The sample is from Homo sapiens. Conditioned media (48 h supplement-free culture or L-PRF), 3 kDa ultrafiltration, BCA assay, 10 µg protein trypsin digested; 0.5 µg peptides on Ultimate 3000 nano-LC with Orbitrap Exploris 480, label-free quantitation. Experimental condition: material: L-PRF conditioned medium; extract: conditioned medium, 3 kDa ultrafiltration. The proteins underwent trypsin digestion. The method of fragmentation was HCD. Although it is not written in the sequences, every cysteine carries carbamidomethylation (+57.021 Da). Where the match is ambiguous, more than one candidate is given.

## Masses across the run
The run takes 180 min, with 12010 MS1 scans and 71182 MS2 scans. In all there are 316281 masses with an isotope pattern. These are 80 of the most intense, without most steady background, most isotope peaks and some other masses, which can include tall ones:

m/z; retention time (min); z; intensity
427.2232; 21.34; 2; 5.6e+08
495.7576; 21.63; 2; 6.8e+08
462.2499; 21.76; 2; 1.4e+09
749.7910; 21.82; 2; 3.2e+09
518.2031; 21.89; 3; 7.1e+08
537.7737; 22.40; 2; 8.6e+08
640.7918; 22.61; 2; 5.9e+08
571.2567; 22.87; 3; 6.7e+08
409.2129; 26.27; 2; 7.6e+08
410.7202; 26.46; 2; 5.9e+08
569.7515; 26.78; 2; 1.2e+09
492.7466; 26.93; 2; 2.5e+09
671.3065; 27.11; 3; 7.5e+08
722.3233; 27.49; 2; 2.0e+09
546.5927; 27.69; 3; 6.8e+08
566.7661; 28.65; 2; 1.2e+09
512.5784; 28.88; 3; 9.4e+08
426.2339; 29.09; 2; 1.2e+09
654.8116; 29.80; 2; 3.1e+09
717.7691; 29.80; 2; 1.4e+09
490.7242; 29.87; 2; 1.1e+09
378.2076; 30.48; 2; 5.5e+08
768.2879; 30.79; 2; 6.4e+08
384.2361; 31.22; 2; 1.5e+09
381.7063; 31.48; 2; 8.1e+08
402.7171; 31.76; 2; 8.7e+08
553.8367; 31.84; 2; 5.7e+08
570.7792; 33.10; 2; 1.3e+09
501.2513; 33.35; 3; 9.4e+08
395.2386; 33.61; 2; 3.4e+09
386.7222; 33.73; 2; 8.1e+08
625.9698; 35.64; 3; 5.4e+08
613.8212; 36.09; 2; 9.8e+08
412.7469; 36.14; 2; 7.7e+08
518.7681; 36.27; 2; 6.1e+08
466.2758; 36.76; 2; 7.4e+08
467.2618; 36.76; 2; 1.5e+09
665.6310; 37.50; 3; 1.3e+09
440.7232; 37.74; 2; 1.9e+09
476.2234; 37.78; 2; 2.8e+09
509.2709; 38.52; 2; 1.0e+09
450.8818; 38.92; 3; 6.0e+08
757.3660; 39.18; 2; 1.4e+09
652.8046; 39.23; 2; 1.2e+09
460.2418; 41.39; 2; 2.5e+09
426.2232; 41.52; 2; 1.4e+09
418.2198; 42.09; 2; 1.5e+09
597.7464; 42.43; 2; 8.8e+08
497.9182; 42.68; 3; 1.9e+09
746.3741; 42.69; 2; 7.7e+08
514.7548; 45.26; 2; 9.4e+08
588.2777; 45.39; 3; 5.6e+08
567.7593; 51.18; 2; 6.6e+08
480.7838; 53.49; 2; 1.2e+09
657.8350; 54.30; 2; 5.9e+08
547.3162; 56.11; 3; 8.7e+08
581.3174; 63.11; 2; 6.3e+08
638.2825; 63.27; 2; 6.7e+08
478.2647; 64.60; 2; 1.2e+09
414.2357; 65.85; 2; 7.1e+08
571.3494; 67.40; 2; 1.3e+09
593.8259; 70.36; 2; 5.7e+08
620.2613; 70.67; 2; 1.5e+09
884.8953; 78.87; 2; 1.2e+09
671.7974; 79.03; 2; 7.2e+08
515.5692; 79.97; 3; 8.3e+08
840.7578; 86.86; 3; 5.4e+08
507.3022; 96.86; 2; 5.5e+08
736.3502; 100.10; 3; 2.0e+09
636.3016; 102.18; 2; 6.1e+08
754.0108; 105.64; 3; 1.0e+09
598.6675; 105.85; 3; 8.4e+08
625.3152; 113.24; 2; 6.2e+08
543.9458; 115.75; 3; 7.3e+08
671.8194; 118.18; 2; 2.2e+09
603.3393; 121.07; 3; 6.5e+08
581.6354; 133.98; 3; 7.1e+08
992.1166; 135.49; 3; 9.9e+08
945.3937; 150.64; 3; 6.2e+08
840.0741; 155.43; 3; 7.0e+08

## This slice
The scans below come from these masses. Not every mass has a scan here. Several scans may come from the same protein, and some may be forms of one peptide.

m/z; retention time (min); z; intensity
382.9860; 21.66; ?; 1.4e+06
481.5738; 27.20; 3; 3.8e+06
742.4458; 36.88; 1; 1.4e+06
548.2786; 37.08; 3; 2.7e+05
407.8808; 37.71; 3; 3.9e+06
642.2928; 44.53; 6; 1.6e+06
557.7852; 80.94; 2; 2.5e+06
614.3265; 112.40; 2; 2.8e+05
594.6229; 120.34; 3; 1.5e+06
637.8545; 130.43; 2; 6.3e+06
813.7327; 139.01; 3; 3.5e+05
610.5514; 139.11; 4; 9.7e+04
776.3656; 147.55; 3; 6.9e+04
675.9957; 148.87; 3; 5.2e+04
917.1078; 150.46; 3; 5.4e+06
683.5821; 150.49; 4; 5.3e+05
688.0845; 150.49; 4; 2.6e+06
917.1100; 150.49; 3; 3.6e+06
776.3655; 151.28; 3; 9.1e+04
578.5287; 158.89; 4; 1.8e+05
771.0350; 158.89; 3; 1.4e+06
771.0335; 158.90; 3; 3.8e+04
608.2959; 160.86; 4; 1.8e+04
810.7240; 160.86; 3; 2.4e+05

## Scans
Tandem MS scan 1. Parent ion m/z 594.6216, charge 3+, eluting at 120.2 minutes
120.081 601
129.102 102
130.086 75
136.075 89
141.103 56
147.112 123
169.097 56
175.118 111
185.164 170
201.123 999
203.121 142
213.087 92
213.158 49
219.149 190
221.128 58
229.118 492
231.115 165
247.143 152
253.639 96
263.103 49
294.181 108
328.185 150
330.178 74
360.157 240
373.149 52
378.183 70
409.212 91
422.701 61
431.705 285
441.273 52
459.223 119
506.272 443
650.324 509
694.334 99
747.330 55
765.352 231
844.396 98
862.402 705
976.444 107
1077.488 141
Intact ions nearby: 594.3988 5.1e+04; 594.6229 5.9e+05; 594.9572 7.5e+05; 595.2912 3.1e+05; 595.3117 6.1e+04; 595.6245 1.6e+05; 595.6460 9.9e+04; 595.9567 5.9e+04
Proposed peptide: DLMVFVTNPDGSPAYR
Match confidence: 99%
From: Complement C3 (C3, P01024)
Peak labels: imm F 120.081, imm Y 136.075, PA-28 internal 141.103, PA internal 169.097, y1 175.118, a2 201.123, MV-28 internal 203.121, PD internal 213.087, VF-28 internal 219.149, b2 229.118, MV internal 231.115, VF internal 247.143, y4^2 253.639, b3 360.157, MVF internal 378.183, y3 409.212, y8-18^2 422.701, y8^2 431.705, b4 459.223, y4 506.272, y6 650.324, y7-18 747.330, y7 765.352, y8-18 844.396, y8 862.402, y9 976.444, y10 1077.488

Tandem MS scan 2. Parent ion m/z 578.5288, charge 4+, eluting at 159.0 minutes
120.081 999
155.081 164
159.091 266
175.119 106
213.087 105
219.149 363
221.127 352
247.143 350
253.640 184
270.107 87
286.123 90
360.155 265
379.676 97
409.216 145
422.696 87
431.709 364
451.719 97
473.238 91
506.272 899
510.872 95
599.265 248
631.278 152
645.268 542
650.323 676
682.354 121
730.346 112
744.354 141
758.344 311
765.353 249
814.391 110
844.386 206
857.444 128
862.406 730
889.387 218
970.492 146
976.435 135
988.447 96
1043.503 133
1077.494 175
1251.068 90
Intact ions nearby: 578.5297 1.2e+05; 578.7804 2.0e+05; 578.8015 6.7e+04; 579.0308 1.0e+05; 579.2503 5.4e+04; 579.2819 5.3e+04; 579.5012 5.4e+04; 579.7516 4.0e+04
Compared with scan 1, this peptide measures about 529.24 Da heavier. Shared peaks include that scan's y4, y4^2, y6, y7, y8, y8^2, y9 and y10. Shifted by that mass: that scan's b2 to 758.344 (b7 here), b3 to 889.387 (b8 here), b4 to 988.447 (b9 here).
Proposed peptide: PGMPFDLMVFVTNPDGSPAYR
Match confidence: 99%
From: Complement C3 (C3, P01024)
Peak labels: imm F 120.081, b2 155.081, y1 175.119, PD internal 213.087, VF-28 internal 219.149, VF internal 247.143, y4^2 253.640, PDG internal 270.107, b3 286.123, PFD internal 360.155, y3 409.216, y8-18^2 422.696, y8^2 431.709, PFDL internal 473.238, y4 506.272, b6 645.268, y6 650.323, b7 758.344, y7 765.353, y8-18 844.386, y8 862.406, b8 889.387, y9 976.435, b9 988.447, y10 1077.494

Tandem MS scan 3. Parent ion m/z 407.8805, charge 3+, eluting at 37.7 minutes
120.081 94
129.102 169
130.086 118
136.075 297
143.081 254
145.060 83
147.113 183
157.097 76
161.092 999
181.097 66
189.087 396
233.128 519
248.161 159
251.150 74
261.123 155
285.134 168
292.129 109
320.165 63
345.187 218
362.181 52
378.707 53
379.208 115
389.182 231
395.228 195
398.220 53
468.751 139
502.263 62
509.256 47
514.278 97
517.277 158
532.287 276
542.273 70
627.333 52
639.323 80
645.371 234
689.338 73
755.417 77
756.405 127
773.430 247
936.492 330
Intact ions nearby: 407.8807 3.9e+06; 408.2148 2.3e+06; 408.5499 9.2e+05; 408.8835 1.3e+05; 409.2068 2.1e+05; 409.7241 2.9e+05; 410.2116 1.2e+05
Proposed peptide: TSPYQIHFTK
Match confidence: 99%
From: Complement C3 (C3, P01024)
Peak labels: imm F 120.081, y1-18 129.102, y1-17 130.086, imm Y 136.075, y1 147.113, a2 161.092, b2 189.087, PY-28 internal 233.128, y2 248.161, IH internal 251.150, PY internal 261.123, HF internal 285.134, YQ internal 292.129, y8^3 345.187, y6-17^2 378.707, QIH internal 379.208, PYQ internal 389.182, y3 395.228, IHF internal 398.220, y7^2 468.751, PYQI internal 502.263, y4-18 514.278, y8^2 517.277, y4 532.287, YQIH internal 542.273, PYQIH internal 639.323, y5 645.371, y6-18 755.417, y6-17 756.405, y6 773.430, y7 936.492

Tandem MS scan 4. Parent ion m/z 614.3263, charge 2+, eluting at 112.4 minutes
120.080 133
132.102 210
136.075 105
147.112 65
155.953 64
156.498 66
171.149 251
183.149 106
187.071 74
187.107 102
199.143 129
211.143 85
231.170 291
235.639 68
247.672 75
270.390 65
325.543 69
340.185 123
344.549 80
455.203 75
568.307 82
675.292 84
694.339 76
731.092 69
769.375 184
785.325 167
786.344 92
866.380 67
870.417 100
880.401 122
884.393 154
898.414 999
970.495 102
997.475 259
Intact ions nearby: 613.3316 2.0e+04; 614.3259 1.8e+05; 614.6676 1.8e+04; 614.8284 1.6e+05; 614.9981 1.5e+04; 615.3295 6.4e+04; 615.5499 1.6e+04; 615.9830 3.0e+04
Proposed peptide: IPIEDGSGEVVL
Match confidence: 99%
From: Complement C3 (C3, P01024)
Peak labels: y1 132.102, VV-28 internal 171.149, a2 183.149, GE internal 187.071, VV internal 199.143, b2 211.143, y2 231.170, PIE internal 340.185, b5 568.307, b7-18 694.339, b8 769.375, a9 870.417, b9-18 880.401, b9 898.414, b10 997.475

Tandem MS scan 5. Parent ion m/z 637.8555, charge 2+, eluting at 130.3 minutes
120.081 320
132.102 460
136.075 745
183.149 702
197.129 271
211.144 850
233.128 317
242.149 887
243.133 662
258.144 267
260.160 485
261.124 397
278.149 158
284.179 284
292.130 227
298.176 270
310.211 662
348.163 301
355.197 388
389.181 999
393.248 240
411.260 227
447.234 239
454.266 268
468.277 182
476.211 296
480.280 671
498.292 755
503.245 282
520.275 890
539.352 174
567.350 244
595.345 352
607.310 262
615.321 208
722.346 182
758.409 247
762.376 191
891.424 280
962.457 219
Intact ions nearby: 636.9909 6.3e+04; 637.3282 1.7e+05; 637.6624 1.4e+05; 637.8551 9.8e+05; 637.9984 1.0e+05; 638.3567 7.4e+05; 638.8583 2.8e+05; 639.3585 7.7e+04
Proposed peptide: SGIPIVTSPYQI
Match confidence: 99%
From: Complement C3 (C3, P01024)
Peak labels: y1 132.102, imm Y 136.075, y2-18 242.149, y2-17 243.133, b3 258.144, y2 260.160, PIV internal 310.211, b4 355.197, PYQ internal 389.181, PIVT internal 411.260, b5 468.277, SPYQ internal 476.211, PIVTS internal 498.292, y4-17 503.245, y4 520.275, a6 539.352, b6 567.350, PIVTSP internal 595.345, y5 607.310

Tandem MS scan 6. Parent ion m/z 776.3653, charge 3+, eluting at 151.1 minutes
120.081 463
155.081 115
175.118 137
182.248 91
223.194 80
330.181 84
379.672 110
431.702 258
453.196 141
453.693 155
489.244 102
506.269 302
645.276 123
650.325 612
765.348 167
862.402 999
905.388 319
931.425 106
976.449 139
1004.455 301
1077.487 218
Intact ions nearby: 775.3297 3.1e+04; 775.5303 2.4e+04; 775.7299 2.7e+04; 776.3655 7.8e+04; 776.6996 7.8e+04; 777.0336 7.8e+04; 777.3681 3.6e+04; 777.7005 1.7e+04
Compared with scan 2, the neutral mass is about 15.99 Da heavier. Recurring here: that scan's y1, y4, y6, y7, y8, y8^2, y9 and y10. Shifted by that mass: that scan's b8 to 905.388, b9 to 1004.455.
Proposed peptide: PGMPFDLM[Oxidation]VFVTNPDGSPAYR
Match confidence: 90%
Runners-up: PGM[Oxidation]PFDLMVFVTNPDGSPAYR, 5%
The fragments leave the site open.
From: Complement C3 (C3, P01024)
Peak labels for the leading candidate: imm F 120.081, b2 155.081, y1 175.118, y8^2 431.702, y4-17 489.244, y4 506.269, b6 645.276, y6 650.325, y7 765.348, y8 862.402, b8 905.388, y9 976.449, b9 1004.455, y10 1077.487

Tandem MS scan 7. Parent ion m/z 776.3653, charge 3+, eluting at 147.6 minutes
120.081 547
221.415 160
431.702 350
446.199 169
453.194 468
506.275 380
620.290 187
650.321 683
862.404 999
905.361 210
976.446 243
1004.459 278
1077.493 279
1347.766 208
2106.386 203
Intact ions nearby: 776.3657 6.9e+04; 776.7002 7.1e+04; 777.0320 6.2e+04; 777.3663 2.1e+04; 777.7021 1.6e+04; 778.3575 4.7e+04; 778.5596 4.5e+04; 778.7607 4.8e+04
Same precursor as scan 6, but 4 min earlier. Shared peaks include scan 6's b9, y4, y6, y8, y8^2, y9 and y10.
Proposed peptide: PGMPFDLM[Oxidation]VFVTNPDGSPAYR
Match confidence: 50%
Runners-up: PGM[Oxidation]PFDLMVFVTNPDGSPAYR, 20%; P[Oxidation]GMPFDLMVFVTNPDGSPAYR, 20%
The fragments leave the site open.
From: Complement C3 (C3, P01024)
Peak labels for the leading candidate: imm F 120.081, y8^2 431.702, y4 506.275, y6 650.321, y8 862.404, y9 976.446, b9 1004.459, y10 1077.493

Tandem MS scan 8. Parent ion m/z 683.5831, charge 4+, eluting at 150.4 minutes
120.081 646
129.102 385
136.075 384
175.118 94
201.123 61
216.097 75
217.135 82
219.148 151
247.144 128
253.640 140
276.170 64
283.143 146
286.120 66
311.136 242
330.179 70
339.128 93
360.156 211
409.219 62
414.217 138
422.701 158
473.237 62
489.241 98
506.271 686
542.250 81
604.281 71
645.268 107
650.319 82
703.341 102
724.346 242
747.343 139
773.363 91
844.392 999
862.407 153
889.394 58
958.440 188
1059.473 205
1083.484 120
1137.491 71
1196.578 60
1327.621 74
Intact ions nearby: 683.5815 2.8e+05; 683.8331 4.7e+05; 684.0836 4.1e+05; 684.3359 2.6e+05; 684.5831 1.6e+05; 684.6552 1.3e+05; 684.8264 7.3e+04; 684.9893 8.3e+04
Compared with scan 2, this peptide measures about 420.22 Da heavier. Recurring here: that scan's y1, y3, y4, y4^2 and y6.
Proposed peptide: YFKPGMPFDLMVFVTNPD[Dehydrated]GSPAYR
Match confidence: 85%
Runners-up: YFKPGMPFDLMVFVTNPDGS[Dehydrated]PAYR, 5%
The fragments leave the site open.
From: Complement C3 (C3, P01024)
Peak labels for the leading candidate: imm F 120.081, imm Y 136.075, y1 175.118, VT internal 201.123, TN internal 216.097, VF-28 internal 219.148, VF internal 247.144, y4^2 253.640, FK internal 276.170, a2 283.143, PGM internal 286.120, b2 311.136, PD[Dehydrated]GS internal 339.128, PFD internal 360.156, y3 409.219, KPGM internal 414.217, y8^2 422.701, PFDL internal 473.237, y4-17 489.241, y4 506.271, b9^2 542.250, PFDLM internal 604.281, PGMPFD internal 645.268, y6 650.319, b6 724.346, y7 747.343, y8 844.392, y9 958.440, y10 1059.473, b9 1083.484, b10 1196.578, b11 1327.621

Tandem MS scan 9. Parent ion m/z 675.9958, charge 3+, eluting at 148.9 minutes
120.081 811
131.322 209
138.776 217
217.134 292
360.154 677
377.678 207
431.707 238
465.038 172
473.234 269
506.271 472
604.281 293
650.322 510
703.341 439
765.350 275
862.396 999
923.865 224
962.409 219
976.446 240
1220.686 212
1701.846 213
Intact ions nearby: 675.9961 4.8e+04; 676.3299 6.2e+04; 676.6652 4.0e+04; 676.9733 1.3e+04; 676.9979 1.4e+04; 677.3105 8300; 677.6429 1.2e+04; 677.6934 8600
Against scan 1, this peptide measures about 244.12 Da heavier. Recurring here: scan 1's y4, y6, y7, y8, y8^2 and y9. Shifted by that mass: scan 1's b2 to 473.234 (b4 here), b3 to 604.281 (b5 here), b4 to 703.341 (b6 here).
Proposed peptide: PFDLMVFVTNPDGSPAYR
Match confidence: 99%
From: Complement C3 (C3, P01024)
Peak labels: imm F 120.081, a2 217.134, b3 360.154, y8^2 431.707, b4 473.234, y4 506.271, b5 604.281, y6 650.322, b6 703.341, y7 765.350, y8 862.396, y9 976.446

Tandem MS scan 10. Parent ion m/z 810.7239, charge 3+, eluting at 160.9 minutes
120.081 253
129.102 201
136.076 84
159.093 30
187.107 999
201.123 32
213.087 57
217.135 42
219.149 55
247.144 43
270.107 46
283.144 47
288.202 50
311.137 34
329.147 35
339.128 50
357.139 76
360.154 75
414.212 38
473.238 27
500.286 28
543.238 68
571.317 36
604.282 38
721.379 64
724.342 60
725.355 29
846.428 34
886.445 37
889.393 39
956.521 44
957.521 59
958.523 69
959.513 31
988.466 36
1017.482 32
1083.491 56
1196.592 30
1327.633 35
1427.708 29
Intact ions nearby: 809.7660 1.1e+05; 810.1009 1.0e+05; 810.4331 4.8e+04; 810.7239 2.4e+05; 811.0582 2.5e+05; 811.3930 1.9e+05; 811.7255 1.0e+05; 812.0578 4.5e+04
Against scan 8, this peptide measures about 301.15 Da lighter. The peaks in common include scan 8's b2, b6, b9, b10 and b11. Moved by the same mass: scan 8's y8 to 543.238 (y6 here).
Proposed peptide: YFKPGMPFDLMVFVTNPDGSPA
Match confidence: 90%
From: Complement C3 (C3, P01024)
Peak labels: imm F 120.081, imm Y 136.076, y2 187.107, VT internal 201.123, PD internal 213.087, VF-28 internal 219.149, VF internal 247.144, PDG internal 270.107, a2 283.144, b2 311.137, PDGS internal 357.139, PFD internal 360.154, KPGM internal 414.212, PFDL internal 473.238, y6 543.238, b6 724.342, b9 1083.491, b10 1196.592, b11 1327.633

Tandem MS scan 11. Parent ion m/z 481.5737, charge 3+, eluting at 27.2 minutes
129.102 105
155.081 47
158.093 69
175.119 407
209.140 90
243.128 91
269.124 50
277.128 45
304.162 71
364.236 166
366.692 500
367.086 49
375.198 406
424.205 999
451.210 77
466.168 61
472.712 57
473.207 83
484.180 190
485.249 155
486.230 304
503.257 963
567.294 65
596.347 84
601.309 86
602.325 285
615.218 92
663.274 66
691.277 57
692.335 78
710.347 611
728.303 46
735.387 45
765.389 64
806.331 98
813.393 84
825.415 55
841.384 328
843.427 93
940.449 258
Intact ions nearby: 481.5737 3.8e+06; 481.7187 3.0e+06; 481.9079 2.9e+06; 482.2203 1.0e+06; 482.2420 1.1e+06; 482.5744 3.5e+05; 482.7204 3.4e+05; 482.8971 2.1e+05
Proposed peptide: ILHSGSDMVQAER
Match confidence: 99%
From: Complement C3 (C3, P01024)
Peak labels: y1-17 158.093, y1 175.119, y4-18^2 243.128, y2 304.162, b3 364.236, y3 375.198, y4-18 485.249, y4-17 486.230, y4 503.257, y5 602.325, b7-18 692.335, b7 710.347, a8 813.393, b8 841.384, b9 940.449

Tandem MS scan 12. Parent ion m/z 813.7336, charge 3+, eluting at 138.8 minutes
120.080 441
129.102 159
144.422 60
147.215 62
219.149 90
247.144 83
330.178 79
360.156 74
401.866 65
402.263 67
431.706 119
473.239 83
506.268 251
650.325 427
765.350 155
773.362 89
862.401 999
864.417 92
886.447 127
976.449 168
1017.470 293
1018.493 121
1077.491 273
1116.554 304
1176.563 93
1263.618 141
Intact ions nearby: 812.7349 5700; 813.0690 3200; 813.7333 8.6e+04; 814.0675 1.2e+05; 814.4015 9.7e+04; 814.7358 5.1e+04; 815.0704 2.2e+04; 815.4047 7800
Compared with scan 2, the neutral mass is about 128.09 Da heavier. The peaks in common include that scan's y4, y6, y7, y8, y8^2, y9 and y10. Shifted by that mass: scan 2's b6 to 773.362 (b7 here), b7 to 886.447 (b8 here), b9 to 1116.554 (b10 here).
Proposed peptide: KPGMPFDLMVFVTNPDGSPAYR
Match confidence: 99%
From: Complement C3 (C3, P01024)
Peak labels: imm F 120.080, VF-28 internal 219.149, VF internal 247.144, PFD internal 360.156, y8^2 431.706, PFDL internal 473.239, y4 506.268, y6 650.325, y7 765.350, b7 773.362, y8 862.401, b8 886.447, y9 976.449, y10 1077.491, b10 1116.554, y11 1176.563, b11 1263.618

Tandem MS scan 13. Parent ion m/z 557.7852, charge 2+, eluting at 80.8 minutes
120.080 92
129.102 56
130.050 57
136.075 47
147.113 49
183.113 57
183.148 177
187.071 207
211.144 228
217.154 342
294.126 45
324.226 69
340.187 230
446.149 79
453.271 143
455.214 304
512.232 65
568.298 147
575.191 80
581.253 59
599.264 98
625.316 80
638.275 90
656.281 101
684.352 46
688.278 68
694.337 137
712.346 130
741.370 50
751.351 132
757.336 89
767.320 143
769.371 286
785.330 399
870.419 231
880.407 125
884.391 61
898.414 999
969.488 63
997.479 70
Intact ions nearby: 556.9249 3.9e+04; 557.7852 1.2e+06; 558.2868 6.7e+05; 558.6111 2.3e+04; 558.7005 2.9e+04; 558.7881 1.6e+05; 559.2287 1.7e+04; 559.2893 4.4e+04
Against scan 4, this peptide measures about 113.08 Da lighter. Recurring here: scan 4's b2, b5, b8, b9 and b10.
Proposed peptide: IPIEDGSGEVV
Match confidence: 85%
Runners-up: PIIEDGSGEVV, 15%
The peaks leave doubt about the order of one residue pair.
From: Complement C3 (C3, P01024)
Peak labels for the leading candidate: a2 183.148, GE internal 187.071, b2 211.144, y2 217.154, b3 324.226, PIE internal 340.187, b4 453.271, PIED internal 455.214, PIEDG internal 512.232, b5 568.298, PIEDGS internal 599.264, b6 625.316, a7 684.352, b7-18 694.337, b7 712.346, b8-18 751.351, b8 769.371, a9 870.419, b9-18 880.407, b9 898.414, a10 969.488, b10 997.479

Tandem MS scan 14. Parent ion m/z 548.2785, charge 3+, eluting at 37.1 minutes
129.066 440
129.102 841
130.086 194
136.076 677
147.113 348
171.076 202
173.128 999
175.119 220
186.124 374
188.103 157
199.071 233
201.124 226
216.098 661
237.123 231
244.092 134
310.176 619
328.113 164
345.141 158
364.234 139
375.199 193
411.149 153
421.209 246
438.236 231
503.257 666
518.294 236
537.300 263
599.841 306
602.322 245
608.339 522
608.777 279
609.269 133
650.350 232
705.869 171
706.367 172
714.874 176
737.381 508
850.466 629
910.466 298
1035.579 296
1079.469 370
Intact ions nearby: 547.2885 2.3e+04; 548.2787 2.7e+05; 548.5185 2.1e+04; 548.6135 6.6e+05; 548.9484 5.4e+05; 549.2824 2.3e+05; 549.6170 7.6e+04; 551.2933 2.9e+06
Compared with scan 11, this peptide measures about 200.11 Da heavier. The peaks in common include scan 11's y1, y3, y4 and y5. Shifted by that mass: scan 11's b7 to 910.466 (b9 here).
Proposed peptide: TVILHSGSDMVQAER
Match confidence: 99%
From: Complement C3 (C3, P01024)
Peak labels: a2 173.128, y1 175.119, y3^2 188.103, b2 201.124, ILH internal 364.234, y3 375.199, y4 503.257, y5 602.322, y11^2 608.777, b9 910.466, y10 1079.469

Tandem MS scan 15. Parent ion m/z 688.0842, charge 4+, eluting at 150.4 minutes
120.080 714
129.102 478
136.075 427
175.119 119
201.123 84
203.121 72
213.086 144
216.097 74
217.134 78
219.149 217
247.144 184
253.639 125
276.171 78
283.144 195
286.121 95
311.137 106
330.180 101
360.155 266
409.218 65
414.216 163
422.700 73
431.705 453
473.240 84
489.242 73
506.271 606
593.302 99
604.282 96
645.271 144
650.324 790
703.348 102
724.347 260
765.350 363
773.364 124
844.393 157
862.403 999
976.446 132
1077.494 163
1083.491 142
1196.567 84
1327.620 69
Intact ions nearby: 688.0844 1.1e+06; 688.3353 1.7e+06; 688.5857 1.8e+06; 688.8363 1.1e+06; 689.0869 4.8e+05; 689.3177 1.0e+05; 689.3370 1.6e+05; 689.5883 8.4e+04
Compared with scan 8, this peptide measures about 18.00 Da heavier. Shared peaks include scan 8's b9, b10, b11, y1, y3, y4, y4^2 and y6. Shifted by that mass, divided by the ion's charge: that scan's y7 to 765.350, y8 to 862.403, y8^2 to 431.705, y9 to 976.446, y10 to 1077.494.
Proposed peptide: YFKPGMPFDLMVFVTNPDGSPAYR
Match confidence: 99%
From: Complement C3 (C3, P01024)
Peak labels: imm F 120.080, imm Y 136.075, y1 175.119, VT internal 201.123, PD internal 213.086, TN internal 216.097, VF-28 internal 219.149, VF internal 247.144, y4^2 253.639, FK internal 276.171, a2 283.144, PGM internal 286.121, b2 311.137, PFD internal 360.155, y3 409.218, KPGM internal 414.216, y8-18^2 422.700, y8^2 431.705, PFDL internal 473.240, y4-17 489.242, y4 506.271, b5 593.302, PFDLM internal 604.282, PGMPFD internal 645.271, y6 650.324, PFDLMV internal 703.348, b6 724.347, y7 765.350, y8-18 844.393, y8 862.403, y9 976.446, y10 1077.494, b9 1083.491, b10 1196.567, b11 1327.620

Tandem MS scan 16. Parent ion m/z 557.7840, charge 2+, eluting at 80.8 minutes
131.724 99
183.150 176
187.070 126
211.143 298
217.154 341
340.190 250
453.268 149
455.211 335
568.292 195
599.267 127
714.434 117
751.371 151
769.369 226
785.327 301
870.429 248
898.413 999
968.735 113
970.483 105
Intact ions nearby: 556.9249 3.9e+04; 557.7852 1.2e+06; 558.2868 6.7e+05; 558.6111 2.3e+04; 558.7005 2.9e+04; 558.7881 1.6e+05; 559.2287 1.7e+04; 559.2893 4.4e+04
The same precursor as scan 13 and at about the same time. Shared peaks include scan 13's b2, b4, b5, b8, b9 and y2.
Proposed peptide: IPIEDGSGEVV
Match confidence: 98%
From: Complement C3 (C3, P01024)
Peak labels: a2 183.150, GE internal 187.070, b2 211.143, y2 217.154, b4 453.268, PIED internal 455.211, b5 568.292, PIEDGS internal 599.267, b8 769.369, b9 898.413

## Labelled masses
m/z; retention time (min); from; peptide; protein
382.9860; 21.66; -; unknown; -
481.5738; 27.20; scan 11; ILHSGSDMVQAER; C3
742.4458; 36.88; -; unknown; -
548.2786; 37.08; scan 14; TVILHSGSDMVQAER; C3
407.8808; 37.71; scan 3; TSPYQIHFTK; C3
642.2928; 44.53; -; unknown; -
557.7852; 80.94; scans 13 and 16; IPIEDGSGEVV; C3
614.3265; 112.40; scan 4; IPIEDGSGEVVL; C3
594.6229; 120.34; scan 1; DLMVFVTNPDGSPAYR; C3
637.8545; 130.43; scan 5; SGIPIVTSPYQI; C3
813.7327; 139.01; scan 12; KPGMPFDLMVFVTNPDGSPAYR; C3
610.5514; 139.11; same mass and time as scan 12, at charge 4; KPGMPFDLMVFVTNPDGSPAYR; C3
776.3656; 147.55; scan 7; PGMPFDLM[Oxidation]VFVTNPDGSPAYR (site uncertain); C3
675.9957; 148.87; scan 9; PFDLMVFVTNPDGSPAYR; C3
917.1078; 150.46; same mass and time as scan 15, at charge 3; YFKPGMPFDLMVFVTNPDGSPAYR; C3
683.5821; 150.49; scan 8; YFKPGMPFDLMVFVTNPD[Dehydrated]GSPAYR (site uncertain); C3
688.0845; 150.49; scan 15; YFKPGMPFDLMVFVTNPDGSPAYR; C3
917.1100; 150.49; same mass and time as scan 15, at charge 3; YFKPGMPFDLMVFVTNPDGSPAYR; C3
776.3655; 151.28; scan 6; PGMPFDLM[Oxidation]VFVTNPDGSPAYR (site uncertain); C3
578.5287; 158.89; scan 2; PGMPFDLMVFVTNPDGSPAYR; C3
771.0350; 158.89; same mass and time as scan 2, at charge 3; PGMPFDLMVFVTNPDGSPAYR; C3
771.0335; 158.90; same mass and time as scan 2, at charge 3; PGMPFDLMVFVTNPDGSPAYR; C3
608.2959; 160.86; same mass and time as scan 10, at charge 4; YFKPGMPFDLMVFVTNPDGSPA; C3
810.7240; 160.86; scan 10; YFKPGMPFDLMVFVTNPDGSPA; C3

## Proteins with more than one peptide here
- Scans 1, 2, 3, 4, 5, 6, 7, 8, 9, 10, 11, 12, 13, 14, 15 and 16: 12 peptides of Complement C3 (C3, P01024). These scans cover residues 291-302, 329-359 and 363-386 of its 1663 residues.